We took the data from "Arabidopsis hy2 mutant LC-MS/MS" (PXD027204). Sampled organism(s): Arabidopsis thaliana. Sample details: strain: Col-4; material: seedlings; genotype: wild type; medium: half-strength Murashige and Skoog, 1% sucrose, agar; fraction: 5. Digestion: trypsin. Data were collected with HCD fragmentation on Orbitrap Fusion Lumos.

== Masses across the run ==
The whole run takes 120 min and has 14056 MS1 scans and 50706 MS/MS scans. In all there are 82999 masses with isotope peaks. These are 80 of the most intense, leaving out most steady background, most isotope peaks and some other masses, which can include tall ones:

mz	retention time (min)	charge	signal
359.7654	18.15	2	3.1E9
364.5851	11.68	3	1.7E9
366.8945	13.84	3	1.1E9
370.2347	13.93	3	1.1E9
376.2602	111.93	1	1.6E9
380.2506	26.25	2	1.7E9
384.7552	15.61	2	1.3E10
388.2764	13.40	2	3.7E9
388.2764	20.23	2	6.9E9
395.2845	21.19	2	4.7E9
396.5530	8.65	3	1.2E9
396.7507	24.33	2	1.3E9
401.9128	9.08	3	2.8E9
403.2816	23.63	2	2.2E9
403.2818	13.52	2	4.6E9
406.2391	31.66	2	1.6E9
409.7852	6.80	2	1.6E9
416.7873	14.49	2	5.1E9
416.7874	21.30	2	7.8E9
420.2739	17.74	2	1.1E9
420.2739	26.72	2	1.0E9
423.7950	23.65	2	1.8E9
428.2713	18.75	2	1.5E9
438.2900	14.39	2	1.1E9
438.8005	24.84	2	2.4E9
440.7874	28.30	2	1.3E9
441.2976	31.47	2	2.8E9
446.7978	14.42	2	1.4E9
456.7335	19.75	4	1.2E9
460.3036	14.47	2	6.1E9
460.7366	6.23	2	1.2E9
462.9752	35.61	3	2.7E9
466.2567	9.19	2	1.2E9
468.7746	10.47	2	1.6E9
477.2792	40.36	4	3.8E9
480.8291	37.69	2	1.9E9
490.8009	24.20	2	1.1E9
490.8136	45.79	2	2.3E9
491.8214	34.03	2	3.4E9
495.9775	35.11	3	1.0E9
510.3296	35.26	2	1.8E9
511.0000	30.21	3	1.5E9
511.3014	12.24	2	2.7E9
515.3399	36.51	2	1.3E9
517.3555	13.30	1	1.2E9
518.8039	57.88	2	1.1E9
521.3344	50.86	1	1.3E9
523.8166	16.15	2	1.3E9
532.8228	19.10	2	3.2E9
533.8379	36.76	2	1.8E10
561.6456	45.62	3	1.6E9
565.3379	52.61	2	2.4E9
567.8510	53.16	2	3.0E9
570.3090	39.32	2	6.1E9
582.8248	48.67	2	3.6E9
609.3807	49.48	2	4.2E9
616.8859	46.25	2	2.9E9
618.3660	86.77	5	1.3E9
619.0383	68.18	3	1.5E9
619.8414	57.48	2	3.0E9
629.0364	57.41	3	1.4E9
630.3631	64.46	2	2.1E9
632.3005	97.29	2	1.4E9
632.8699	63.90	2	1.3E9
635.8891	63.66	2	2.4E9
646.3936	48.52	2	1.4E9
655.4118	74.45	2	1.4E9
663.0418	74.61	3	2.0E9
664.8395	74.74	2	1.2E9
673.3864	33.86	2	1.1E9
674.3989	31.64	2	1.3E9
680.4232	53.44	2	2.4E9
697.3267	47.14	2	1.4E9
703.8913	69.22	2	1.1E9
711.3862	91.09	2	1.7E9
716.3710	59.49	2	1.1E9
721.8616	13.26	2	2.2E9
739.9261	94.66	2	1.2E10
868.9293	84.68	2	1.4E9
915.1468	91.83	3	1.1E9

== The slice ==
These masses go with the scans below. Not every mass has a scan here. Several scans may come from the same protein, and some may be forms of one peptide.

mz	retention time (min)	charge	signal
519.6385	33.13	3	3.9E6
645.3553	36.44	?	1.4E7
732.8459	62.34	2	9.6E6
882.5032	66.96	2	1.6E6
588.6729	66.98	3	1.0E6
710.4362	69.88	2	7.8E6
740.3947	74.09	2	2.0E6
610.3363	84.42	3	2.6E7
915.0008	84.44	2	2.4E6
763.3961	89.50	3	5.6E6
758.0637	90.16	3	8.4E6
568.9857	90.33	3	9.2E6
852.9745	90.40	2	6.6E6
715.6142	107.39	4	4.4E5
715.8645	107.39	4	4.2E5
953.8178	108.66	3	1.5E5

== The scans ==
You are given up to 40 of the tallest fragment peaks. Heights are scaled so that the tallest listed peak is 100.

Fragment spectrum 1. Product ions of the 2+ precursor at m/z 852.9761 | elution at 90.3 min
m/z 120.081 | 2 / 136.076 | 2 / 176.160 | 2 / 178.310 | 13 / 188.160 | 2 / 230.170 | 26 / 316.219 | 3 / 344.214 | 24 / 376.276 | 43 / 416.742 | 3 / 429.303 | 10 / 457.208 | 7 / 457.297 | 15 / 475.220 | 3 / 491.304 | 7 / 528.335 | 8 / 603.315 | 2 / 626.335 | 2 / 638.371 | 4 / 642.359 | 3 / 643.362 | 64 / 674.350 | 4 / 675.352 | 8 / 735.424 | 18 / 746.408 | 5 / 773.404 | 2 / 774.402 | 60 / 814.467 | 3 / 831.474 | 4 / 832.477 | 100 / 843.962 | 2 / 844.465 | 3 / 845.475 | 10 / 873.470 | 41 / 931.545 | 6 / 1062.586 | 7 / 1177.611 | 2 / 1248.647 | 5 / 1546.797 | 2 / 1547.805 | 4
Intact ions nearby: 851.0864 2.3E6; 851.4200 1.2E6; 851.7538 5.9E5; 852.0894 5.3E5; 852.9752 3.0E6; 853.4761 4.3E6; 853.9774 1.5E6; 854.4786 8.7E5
Peptide matches:
1. (tmt)-NIAN(deam)MVPPFDK(tmt) (confidence 99%)
Peak labels: 120.081 Imm-F, 230.170 intact tag, 316.219 a(1), 344.214 b(1), 376.276 y(1), 416.742 y(5)++, 429.303 a(2), 457.208 int(PPFD), 457.297 b(2), 491.304 y(2), 528.335 b(3), 626.335 b(4)-NH3, 638.371 y(3), 643.362 b(4), 735.424 y(4), 746.408 a(5), 774.402 b(5), 814.467 y(5)-H2O, 832.477 y(5), 843.962 parent-H2O++, 844.465 parent-NH3++, 845.475 a(6), 873.470 b(6), 931.545 y(6), 1062.586 y(7), 1177.611 y(8), 1248.647 y(9)

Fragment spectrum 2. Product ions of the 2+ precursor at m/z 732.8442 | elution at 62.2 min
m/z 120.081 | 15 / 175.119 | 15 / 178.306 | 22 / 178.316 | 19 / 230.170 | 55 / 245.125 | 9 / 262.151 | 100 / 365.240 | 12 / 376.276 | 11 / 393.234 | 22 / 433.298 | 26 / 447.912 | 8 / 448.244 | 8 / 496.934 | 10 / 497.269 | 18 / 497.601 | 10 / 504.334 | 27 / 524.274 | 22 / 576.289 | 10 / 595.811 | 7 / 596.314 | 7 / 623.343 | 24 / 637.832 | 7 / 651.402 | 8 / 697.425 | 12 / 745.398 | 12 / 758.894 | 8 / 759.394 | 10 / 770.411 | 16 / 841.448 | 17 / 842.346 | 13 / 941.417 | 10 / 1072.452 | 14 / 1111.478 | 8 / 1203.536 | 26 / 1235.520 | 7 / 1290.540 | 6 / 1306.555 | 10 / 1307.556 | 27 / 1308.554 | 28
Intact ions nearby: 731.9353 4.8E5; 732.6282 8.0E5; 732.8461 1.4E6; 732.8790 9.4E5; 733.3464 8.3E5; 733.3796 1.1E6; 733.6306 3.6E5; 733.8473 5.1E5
Peptide matches:
1. (tmt)-YMVFAC(cam)SDSR (confidence 99%)
Peak labels: 120.081 Imm-F, 175.119 y(1), 230.170 intact tag, 245.125 y(2)-NH3, 262.151 y(2), 365.240 a(1), 393.234 b(1), 524.274 b(2), 623.343 b(3), 770.411 b(4), 841.448 b(5), 842.346 y(7), 941.417 y(8), 1072.452 y(9), 1203.536 b(8)

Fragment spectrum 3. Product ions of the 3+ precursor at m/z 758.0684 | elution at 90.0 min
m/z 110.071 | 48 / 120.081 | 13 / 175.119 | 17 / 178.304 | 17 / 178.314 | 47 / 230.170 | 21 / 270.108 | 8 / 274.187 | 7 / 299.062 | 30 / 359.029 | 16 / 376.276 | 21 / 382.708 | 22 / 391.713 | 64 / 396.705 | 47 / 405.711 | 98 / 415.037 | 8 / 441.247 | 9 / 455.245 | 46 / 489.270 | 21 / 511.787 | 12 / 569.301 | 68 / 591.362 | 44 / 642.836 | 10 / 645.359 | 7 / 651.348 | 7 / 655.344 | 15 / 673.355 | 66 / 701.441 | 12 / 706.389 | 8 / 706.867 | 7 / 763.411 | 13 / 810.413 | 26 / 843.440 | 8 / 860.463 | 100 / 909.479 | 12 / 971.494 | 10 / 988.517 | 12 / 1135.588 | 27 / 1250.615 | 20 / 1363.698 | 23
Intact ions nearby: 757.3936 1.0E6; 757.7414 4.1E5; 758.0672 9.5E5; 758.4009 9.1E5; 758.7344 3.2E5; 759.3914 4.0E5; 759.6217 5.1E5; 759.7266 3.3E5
Peptide matches:
1. (tmt)-VC(cam)PSHVLDFQPGDAFVVR (confidence 90%)
Peak labels: 110.071 Imm-H, 120.081 Imm-F, 175.119 y(1), 230.170 intact tag, 270.108 int(PGD), 274.187 y(2), 396.705 b(5)-H2O++, 405.711 b(5)++, 455.245 b(6)++, 489.270 b(2), 511.787 b(7)++, 569.301 b(8)++, 591.362 y(5), 642.836 b(9)++, 645.359 a(4), 655.344 b(4)-H2O, 673.355 b(4), 706.389 y(6), 706.867 b(10)++, 763.411 y(7), 810.413 b(5), 843.440 y(8)-NH3, 860.463 y(8), 909.479 b(6), 971.494 y(9)-NH3, 988.517 y(9), 1135.588 y(10), 1250.615 y(11), 1363.698 y(12)

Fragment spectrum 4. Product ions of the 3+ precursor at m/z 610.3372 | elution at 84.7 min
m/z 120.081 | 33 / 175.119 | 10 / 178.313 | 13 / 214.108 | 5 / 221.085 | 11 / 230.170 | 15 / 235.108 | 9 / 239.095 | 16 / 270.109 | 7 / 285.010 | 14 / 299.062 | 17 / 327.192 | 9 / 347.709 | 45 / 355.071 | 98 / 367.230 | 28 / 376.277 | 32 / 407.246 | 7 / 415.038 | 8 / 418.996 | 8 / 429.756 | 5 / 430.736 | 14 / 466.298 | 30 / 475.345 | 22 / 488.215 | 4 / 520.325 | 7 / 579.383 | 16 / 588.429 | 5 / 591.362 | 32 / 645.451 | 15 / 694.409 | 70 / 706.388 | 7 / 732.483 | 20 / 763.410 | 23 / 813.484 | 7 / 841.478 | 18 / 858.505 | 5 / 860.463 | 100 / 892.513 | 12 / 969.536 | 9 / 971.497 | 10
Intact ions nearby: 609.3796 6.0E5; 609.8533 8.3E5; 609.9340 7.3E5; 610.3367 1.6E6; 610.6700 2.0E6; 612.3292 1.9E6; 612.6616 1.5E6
Relative to scan 3, this peptide measures about 443.19 Da lighter. Recurring here: that scan's y(1), y(5), y(6), y(7) and y(8). Shifted by that mass, divided by the ion's charge: scan 3's b(5) to 367.230 (b(1) here), b(8)++ to 347.709 (b(4)++ here).
Peptide matches:
1. (tmt)-HVLDFQPGDAFVVR (confidence 99%)
Peak labels: 120.081 Imm-F, 175.119 y(1), 230.170 intact tag, 270.109 int(PGD), 347.709 b(4)++, 367.230 b(1), 430.736 y(8)++, 466.298 b(2), 488.215 int(DFQP), 520.325 y(4), 579.383 b(3), 591.362 y(5), 694.409 b(4), 706.388 y(6), 763.410 y(7), 813.484 a(5), 841.478 b(5), 860.463 y(8), 969.536 b(6), 971.497 y(9)-NH3

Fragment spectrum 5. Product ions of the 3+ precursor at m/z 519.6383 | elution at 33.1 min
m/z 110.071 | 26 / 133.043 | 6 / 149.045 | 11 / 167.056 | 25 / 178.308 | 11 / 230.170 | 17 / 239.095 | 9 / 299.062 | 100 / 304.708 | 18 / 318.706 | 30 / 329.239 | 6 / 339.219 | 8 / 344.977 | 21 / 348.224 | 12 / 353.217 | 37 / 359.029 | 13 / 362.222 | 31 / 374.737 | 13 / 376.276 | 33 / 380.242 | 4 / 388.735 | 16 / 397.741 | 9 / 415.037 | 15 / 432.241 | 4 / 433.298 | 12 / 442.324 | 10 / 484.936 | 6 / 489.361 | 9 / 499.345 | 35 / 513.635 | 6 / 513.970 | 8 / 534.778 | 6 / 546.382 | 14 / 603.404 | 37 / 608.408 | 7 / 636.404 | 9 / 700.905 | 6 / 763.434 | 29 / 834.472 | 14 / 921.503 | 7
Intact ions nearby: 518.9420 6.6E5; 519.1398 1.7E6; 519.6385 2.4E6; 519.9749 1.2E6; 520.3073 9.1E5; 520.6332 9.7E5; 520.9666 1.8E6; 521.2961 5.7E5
Peptide matches:
1. (tmt)-VIGHSAC(cam)GGIK(tmt) (confidence 99%)
Peak labels: 110.071 Imm-H, 133.043 Imm-C(cam), 230.170 intact tag, 318.706 b(4)++, 329.239 b(1), 353.217 b(5)-H2O++, 362.222 b(5)++, 376.276 y(1), 388.735 b(6)-H2O++, 397.741 b(6)++, 442.324 b(2), 489.361 y(2), 499.345 b(3), 513.635 parent-H2O+++, 513.970 parent-H2O+++ iso1, 534.778 b(9)++, 546.382 y(3), 603.404 y(4), 608.408 a(4), 636.404 b(4), 763.434 y(5), 834.472 y(6), 921.503 y(7)

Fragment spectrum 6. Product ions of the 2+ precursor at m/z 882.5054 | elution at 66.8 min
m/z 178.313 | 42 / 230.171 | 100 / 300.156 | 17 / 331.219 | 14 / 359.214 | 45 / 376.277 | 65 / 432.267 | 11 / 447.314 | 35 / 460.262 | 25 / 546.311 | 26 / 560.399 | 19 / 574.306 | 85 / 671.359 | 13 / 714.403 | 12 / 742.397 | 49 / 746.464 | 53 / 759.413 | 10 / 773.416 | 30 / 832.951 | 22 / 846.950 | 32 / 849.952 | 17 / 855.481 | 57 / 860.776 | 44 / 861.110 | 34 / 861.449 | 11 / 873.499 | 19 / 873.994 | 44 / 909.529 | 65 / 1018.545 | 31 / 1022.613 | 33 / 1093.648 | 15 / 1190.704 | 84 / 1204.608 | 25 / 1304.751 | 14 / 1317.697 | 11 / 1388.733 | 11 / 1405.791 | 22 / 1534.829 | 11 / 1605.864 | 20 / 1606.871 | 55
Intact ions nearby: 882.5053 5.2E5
Peptide matches:
1. (tmt)-ETNPALYGELAK(tmt) (confidence 99%)
Peak labels: 230.171 intact tag, 300.156 int(GEL), 331.219 a(1), 359.214 b(1), 376.277 y(1), 432.267 a(2), 447.314 y(2), 460.262 b(2), 546.311 a(3), 560.399 y(3), 574.306 b(3), 671.359 b(4), 714.403 a(5), 742.397 b(5), 746.464 y(5), 855.481 b(6), 873.499 parent-H2O++, 873.994 parent-NH3++, 909.529 y(6), 1018.545 b(7), 1022.613 y(7), 1093.648 y(8), 1190.704 y(9), 1204.608 b(9), 1304.751 y(10), 1317.697 b(10), 1388.733 b(11), 1405.791 y(11)

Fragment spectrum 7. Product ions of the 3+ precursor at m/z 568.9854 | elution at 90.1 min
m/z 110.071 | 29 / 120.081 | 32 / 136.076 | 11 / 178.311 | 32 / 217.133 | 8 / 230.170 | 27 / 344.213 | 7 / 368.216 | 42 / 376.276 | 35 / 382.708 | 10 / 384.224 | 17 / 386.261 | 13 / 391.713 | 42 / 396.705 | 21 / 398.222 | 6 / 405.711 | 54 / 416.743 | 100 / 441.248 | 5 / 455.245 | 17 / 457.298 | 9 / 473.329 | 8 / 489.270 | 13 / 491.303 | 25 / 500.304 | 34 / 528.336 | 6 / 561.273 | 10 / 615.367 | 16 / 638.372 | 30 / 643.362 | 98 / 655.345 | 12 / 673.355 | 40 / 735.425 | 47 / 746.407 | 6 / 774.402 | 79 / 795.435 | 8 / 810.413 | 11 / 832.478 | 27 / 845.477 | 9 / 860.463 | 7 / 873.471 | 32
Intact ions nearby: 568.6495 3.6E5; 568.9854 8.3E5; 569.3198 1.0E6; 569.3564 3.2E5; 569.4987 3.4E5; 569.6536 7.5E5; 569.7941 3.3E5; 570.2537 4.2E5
The same neutral mass as scan 1, in a different charge state and at about the same time. Shared peaks include that scan's b(5), b(6), y(1), y(2), y(3), y(4), y(5) and y(5)++.
Peptide matches:
1. (tmt)-NIAN(deam)MVPPFDK(tmt) (confidence 99%)
Peak labels: 120.081 Imm-F, 230.170 intact tag, 344.213 b(1), 368.216 y(4)++, 376.276 y(1), 416.743 y(5)++, 441.248 int(VPPF), 457.298 b(2), 491.303 y(2), 528.336 b(3), 615.367 a(4), 638.372 y(3), 643.362 b(4), 735.425 y(4), 746.407 a(5), 774.402 b(5), 832.478 y(5), 845.477 a(6), 873.471 b(6)

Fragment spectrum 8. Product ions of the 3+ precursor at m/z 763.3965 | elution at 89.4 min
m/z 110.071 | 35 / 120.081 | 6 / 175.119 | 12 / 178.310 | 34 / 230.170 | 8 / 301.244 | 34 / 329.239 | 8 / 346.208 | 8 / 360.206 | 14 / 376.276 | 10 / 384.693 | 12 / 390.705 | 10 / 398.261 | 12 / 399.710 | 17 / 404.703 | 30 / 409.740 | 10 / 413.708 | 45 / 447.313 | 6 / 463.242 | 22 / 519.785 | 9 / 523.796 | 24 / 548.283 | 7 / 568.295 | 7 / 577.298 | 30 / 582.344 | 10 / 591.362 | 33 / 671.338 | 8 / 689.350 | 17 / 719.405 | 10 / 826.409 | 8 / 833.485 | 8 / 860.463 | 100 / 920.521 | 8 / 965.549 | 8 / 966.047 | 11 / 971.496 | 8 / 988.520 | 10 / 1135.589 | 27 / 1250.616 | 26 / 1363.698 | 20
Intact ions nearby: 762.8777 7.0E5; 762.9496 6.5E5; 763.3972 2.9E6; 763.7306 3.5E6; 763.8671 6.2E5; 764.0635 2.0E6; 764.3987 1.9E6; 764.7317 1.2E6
Relative to scan 3, the neutral mass is about 15.98 Da heavier. Recurring here: that scan's y(1), y(5), y(8), y(9), y(10), y(11) and y(12). Shifted by that mass, divided by the ion's charge: that scan's b(4) to 689.350, b(5) to 826.409, b(5)++ to 413.708, b(6)++ to 463.242, b(7)++ to 519.785.
Peptide matches:
1. (tmt)-VC(cam)P(ox)SHVLDFQPGDAFVVR (confidence 70%)
Peak labels: 110.071 Imm-H, 120.081 Imm-F, 175.119 y(1), 230.170 intact tag, 301.244 a(1), 329.239 b(1), 404.703 b(5)-H2O++, 413.708 b(5)++, 463.242 b(6)++, 519.785 b(7)++, 568.295 y(10)++, 577.298 b(8)++, 591.362 y(5), 671.338 b(4)-H2O, 689.350 b(4), 826.409 b(5), 860.463 y(8), 971.496 y(9)-NH3, 988.520 y(9), 1135.589 y(10), 1250.616 y(11), 1363.698 y(12)

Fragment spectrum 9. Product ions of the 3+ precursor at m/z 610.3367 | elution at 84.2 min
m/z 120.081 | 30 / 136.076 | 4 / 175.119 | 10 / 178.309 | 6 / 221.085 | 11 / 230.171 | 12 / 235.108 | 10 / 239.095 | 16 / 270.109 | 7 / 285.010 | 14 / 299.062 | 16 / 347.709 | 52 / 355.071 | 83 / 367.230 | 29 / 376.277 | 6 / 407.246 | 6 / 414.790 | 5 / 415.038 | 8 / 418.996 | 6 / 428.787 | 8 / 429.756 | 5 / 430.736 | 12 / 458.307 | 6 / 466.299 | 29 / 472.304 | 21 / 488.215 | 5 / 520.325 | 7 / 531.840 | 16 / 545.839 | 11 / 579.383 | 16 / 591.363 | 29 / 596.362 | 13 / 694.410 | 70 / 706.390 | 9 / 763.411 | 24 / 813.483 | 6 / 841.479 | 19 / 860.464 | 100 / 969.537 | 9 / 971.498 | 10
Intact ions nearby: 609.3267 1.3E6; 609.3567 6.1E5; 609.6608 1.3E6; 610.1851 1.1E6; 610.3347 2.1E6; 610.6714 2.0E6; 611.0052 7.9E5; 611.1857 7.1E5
The same precursor as scan 4. The peaks in common include that scan's b(6), y(1), y(4), y(5), y(6), y(7), y(8) and y(8)++.
Peptide matches:
1. (tmt)-HVLDFQPGDAFVVR (confidence 99%)
Peak labels: 120.081 Imm-F, 175.119 y(1), 230.171 intact tag, 270.109 int(PGD), 347.709 b(4)++, 367.230 b(1), 430.736 y(8)++, 466.299 b(2), 488.215 int(DFQP), 520.325 y(4), 579.383 b(3), 591.363 y(5), 694.410 b(4), 706.390 y(6), 763.411 y(7), 813.483 a(5), 841.479 b(5), 860.464 y(8), 969.537 b(6), 971.498 y(9)-NH3

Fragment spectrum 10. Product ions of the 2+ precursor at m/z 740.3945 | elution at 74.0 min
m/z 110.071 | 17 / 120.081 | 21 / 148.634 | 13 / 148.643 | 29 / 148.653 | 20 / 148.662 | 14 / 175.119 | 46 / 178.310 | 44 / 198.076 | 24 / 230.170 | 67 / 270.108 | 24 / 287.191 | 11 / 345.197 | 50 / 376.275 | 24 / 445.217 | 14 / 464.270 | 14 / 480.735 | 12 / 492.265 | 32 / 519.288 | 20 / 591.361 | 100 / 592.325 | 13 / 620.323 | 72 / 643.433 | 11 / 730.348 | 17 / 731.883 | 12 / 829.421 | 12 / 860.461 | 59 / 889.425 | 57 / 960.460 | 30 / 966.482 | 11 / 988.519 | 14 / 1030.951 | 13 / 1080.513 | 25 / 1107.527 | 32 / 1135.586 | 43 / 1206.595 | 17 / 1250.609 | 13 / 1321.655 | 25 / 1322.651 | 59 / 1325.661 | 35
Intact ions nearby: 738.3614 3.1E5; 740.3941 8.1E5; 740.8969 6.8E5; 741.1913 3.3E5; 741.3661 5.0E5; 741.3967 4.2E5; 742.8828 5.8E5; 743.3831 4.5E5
Relative to scan 9, this peptide measures about 349.21 Da lighter. Shared peaks include scan 9's y(1), y(5) and y(8). Shifted by that mass: that scan's b(4) to 345.197 (b(1) here), b(5) to 492.265 (b(2) here), b(6) to 620.323 (b(3) here).
Peptide matches:
1. (tmt)-DFQPGDAFVVR (confidence 99%)
Peak labels: 120.081 Imm-F, 175.119 y(1), 230.170 intact tag, 270.108 int(PGD), 345.197 b(1), 464.270 a(2), 492.265 b(2), 591.361 y(5), 592.325 a(3), 620.323 b(3), 731.883 parent-NH3++, 860.461 y(8), 889.425 b(6), 960.460 b(7), 988.519 y(9), 1107.527 b(8), 1135.586 y(10), 1206.595 b(9)

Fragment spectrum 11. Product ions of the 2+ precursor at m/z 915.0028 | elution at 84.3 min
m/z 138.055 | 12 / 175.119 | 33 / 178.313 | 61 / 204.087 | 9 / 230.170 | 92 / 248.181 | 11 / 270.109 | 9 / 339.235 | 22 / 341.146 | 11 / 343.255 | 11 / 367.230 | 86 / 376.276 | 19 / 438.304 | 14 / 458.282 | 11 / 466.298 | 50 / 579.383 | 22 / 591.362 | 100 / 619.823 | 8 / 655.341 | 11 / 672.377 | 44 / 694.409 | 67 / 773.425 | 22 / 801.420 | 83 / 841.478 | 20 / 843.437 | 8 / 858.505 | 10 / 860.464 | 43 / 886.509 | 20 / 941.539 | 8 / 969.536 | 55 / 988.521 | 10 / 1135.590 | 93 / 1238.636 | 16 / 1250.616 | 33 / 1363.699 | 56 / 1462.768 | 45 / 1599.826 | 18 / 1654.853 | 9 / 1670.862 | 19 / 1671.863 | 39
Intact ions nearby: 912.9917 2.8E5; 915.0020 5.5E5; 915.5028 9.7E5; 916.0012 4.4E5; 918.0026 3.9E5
Same neutral mass as scan 4, at another charge and at about the same time. Shared peaks include that scan's b(2), b(3), b(4), b(5), b(6), y(1), y(5) and y(8).
Peptide matches:
1. (tmt)-HVLDFQPGDAFVVR (confidence 99%)
Peak labels: 175.119 y(1), 230.170 intact tag, 270.109 int(PGD), 339.235 a(1), 341.146 int(PGDA), 367.230 b(1), 438.304 a(2), 466.298 b(2), 579.383 b(3), 591.362 y(5), 619.823 b(9)++, 655.341 b(10)++, 694.409 b(4), 841.478 b(5), 843.437 y(8)-NH3, 860.464 y(8), 941.539 a(6), 969.536 b(6), 988.521 y(9), 1135.590 y(10), 1238.636 b(9), 1250.616 y(11), 1363.699 y(12), 1462.768 y(13)

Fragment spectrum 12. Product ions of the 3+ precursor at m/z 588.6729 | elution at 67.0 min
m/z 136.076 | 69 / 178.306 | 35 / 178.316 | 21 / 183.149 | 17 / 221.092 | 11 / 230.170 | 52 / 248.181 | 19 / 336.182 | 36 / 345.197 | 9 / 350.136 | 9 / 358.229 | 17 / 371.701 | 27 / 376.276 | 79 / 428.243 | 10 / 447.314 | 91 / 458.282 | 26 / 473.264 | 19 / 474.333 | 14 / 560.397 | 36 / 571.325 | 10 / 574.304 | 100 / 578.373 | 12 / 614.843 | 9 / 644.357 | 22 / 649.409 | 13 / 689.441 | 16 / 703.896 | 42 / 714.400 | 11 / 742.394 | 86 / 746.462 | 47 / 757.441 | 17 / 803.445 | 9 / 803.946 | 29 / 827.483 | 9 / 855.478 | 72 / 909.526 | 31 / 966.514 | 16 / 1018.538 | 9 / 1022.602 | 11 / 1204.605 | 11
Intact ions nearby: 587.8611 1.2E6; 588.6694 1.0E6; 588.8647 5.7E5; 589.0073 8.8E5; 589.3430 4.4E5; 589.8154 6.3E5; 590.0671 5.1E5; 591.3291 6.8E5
Same neutral mass as scan 6, in a different charge state and at about the same time. The peaks in common include that scan's b(7), b(9), y(1), y(2), y(3), y(5), y(6) and y(7).
Peptide matches:
1. (tmt)-ETNPALYGELAK(tmt) (confidence 99%)
Peak labels: 136.076 Imm-Y, 221.092 int(YG), 230.170 intact tag, 350.136 int(YGE), 376.276 y(1), 447.314 y(2), 560.397 y(3), 574.304 b(3), 644.357 y(10)-NH3++, 689.441 y(4), 714.400 a(5), 742.394 b(5), 746.462 y(5), 827.483 a(6), 855.478 b(6), 909.526 y(6), 1018.538 b(7), 1022.602 y(7), 1204.605 b(9)

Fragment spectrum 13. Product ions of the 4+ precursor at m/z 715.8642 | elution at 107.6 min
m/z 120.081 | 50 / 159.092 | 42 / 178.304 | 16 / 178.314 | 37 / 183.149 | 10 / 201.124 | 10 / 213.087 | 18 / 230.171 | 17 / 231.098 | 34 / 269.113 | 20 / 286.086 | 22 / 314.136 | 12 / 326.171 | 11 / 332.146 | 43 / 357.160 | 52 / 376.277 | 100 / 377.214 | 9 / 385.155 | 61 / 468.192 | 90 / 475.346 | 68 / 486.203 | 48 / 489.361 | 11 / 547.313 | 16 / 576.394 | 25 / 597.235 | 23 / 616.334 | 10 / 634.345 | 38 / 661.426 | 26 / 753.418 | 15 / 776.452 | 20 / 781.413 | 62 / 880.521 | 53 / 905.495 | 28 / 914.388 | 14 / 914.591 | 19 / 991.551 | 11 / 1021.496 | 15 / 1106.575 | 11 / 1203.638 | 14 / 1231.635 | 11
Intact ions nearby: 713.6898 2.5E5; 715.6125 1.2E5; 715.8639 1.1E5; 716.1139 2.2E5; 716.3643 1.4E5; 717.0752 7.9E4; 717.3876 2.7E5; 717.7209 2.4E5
Peptide matches:
1. (tmt)-GLM(ox)SFPLDGNNSTDFIEDWVK(tmt) isolated at M+1 (confidence 98%)
Peak labels: 120.081 Imm-F, 159.092 Imm-W, 230.171 intact tag, 326.171 int(PLD), 376.277 y(1), 475.346 y(2), 547.313 b(3), 616.334 b(4)-H2O, 634.345 b(4), 661.426 y(3), 753.418 a(5), 776.452 y(4), 781.413 b(5), 905.495 y(5), 991.551 b(7), 1106.575 b(8)

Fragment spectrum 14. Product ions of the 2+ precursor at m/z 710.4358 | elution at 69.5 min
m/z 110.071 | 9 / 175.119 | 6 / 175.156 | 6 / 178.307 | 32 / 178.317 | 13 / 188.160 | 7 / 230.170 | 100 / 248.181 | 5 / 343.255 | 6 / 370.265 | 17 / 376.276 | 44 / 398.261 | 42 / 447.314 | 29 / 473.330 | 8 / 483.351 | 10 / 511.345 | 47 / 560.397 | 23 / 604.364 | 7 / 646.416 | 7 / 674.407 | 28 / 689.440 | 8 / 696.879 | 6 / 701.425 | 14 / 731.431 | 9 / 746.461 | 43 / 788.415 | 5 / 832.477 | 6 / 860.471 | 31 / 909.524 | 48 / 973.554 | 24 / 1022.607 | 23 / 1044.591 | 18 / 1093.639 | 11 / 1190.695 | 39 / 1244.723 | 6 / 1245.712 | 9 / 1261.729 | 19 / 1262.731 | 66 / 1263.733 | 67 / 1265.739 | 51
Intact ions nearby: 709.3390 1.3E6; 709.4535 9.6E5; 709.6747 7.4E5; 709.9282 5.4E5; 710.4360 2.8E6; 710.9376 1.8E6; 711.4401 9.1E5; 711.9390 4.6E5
Against scan 6, the neutral mass is about 344.14 Da lighter. The peaks in common include scan 6's y(1), y(2), y(3), y(5), y(6), y(7) and y(8). Moved by the same mass: that scan's b(5) to 398.261 (b(2) here), b(6) to 511.345 (b(3) here), b(7) to 674.407 (b(4) here), b(9) to 860.471 (b(6) here), b(10) to 973.554 (b(7) here).
Peptide matches:
1. (tmt)-PALYGELAK(tmt) (confidence 99%)
Peak labels: 230.170 intact tag, 370.265 a(2), 376.276 y(1), 398.261 b(2), 447.314 y(2), 483.351 a(3), 511.345 b(3), 560.397 y(3), 646.416 a(4), 674.407 b(4), 689.440 y(4), 701.425 parent-H2O++, 731.431 b(5), 746.461 y(5), 832.477 a(6), 860.471 b(6), 909.524 y(6), 973.554 b(7), 1022.607 y(7), 1044.591 b(8), 1093.639 y(8)

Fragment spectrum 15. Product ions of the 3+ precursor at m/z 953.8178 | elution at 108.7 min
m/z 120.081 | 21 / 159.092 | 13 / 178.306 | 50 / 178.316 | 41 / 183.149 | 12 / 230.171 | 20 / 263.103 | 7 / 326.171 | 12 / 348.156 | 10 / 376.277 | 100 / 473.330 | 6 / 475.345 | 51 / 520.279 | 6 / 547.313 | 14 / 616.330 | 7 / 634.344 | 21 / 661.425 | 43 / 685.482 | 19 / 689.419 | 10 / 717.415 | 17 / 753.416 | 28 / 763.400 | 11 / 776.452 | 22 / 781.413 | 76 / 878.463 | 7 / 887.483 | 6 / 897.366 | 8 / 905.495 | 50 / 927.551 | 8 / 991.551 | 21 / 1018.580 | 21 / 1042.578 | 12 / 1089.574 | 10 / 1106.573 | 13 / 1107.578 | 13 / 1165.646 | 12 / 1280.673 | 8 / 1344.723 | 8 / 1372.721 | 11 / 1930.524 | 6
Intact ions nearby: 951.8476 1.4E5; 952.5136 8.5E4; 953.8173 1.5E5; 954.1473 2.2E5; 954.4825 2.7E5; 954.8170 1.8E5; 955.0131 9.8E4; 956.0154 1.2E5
Peptide matches:
1. (tmt)-GLM(ox)SFPLDGNNSTDFIEDWVK(tmt) (confidence 99%)
Peak labels: 120.081 Imm-F, 159.092 Imm-W, 230.171 intact tag, 263.103 int(DF), 326.171 int(PLD), 376.277 y(1), 475.345 y(2), 547.313 b(3), 616.330 b(4)-H2O, 634.344 b(4), 661.425 y(3), 717.415 b(5)-CH4SO, 753.416 a(5), 763.400 b(5)-H2O, 776.452 y(4), 781.413 b(5), 878.463 b(6), 887.483 y(5)-H2O, 905.495 y(5), 927.551 b(7)-CH4SO, 991.551 b(7), 1018.580 y(6), 1042.578 b(8)-CH4SO, 1106.573 b(8), 1107.578 b(8) iso1, 1165.646 y(7), 1280.673 y(8)

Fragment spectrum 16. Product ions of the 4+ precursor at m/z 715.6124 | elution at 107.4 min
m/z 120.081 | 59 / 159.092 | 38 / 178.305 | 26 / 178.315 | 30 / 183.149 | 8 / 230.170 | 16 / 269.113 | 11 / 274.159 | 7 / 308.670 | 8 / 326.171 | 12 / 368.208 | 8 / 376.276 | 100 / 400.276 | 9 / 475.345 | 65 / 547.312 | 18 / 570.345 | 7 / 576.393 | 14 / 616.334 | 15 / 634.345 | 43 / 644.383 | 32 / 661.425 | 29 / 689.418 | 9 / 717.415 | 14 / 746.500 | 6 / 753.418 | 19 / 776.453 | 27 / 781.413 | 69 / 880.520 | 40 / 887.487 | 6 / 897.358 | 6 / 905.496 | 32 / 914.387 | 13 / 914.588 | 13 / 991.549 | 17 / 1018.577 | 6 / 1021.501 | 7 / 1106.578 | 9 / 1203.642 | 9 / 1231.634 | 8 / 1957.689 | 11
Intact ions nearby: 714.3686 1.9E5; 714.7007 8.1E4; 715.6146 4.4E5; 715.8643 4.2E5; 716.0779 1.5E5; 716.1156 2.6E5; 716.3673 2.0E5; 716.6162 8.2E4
Same neutral mass as scan 15, at another charge. Shared peaks include that scan's b(7), b(8), y(1), y(2), y(3), y(4), y(5) and y(6).
Peptide matches:
1. (tmt)-GLM(ox)SFPLDGNNSTDFIEDWVK(tmt) (confidence 99%)
Peak labels: 120.081 Imm-F, 159.092 Imm-W, 230.170 intact tag, 326.171 int(PLD), 376.276 y(1), 400.276 b(2), 475.345 y(2), 547.312 b(3), 570.345 b(4)-CH4SO, 616.334 b(4)-H2O, 634.345 b(4), 661.425 y(3), 717.415 b(5)-CH4SO, 753.418 a(5), 776.453 y(4), 781.413 b(5), 887.487 y(5)-H2O, 905.496 y(5), 991.549 b(7), 1018.577 y(6), 1106.578 b(8)

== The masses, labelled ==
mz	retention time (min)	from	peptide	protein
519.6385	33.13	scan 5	(tmt)-VIGHSAC(cam)GGIK(tmt)	BCA1 (or a close relative)
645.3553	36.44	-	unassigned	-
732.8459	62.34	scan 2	(tmt)-YMVFAC(cam)SDSR	BCA1 (or a close relative)
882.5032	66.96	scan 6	(tmt)-ETNPALYGELAK(tmt)	BCA1 (or a close relative)
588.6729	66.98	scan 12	(tmt)-ETNPALYGELAK(tmt)	BCA1 (or a close relative)
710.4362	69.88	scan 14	(tmt)-PALYGELAK(tmt)	BCA1 (or a close relative)
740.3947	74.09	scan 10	(tmt)-DFQPGDAFVVR	BCA1
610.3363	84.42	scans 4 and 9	(tmt)-HVLDFQPGDAFVVR	BCA1
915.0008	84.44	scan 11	(tmt)-HVLDFQPGDAFVVR	BCA1
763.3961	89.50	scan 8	(tmt)-VC(cam)P(ox)SHVLDFQPGDAFVVR (uncertain)	BCA1, if the peptide is right
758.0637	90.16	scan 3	(tmt)-VC(cam)PSHVLDFQPGDAFVVR	BCA1
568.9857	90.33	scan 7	(tmt)-NIAN(deam)MVPPFDK(tmt)	BCA1 (or a close relative)
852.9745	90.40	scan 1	(tmt)-NIAN(deam)MVPPFDK(tmt)	BCA1 (or a close relative)
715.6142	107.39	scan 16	(tmt)-GLM(ox)SFPLDGNNSTDFIEDWVK(tmt)	BCA1 (or a close relative)
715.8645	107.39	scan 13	(tmt)-GLM(ox)SFPLDGNNSTDFIEDWVK(tmt) isolated at M+1	BCA1 (or a close relative)
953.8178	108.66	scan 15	(tmt)-GLM(ox)SFPLDGNNSTDFIEDWVK(tmt)	BCA1 (or a close relative)

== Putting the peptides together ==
- Scans 1, 2, 3, 4, 5, 6, 7, 9, 10, 11, 12, 13, 14, 15 and 16: 9 peptides of Beta carbonic anhydrase 1, chloroplastic (BCA1, P27140). These scans cover residues 145-156, 162-200 and 224-255 of its 347 residues. 6 of the peptides could also come from a close relative. Scan 8 may belong here too.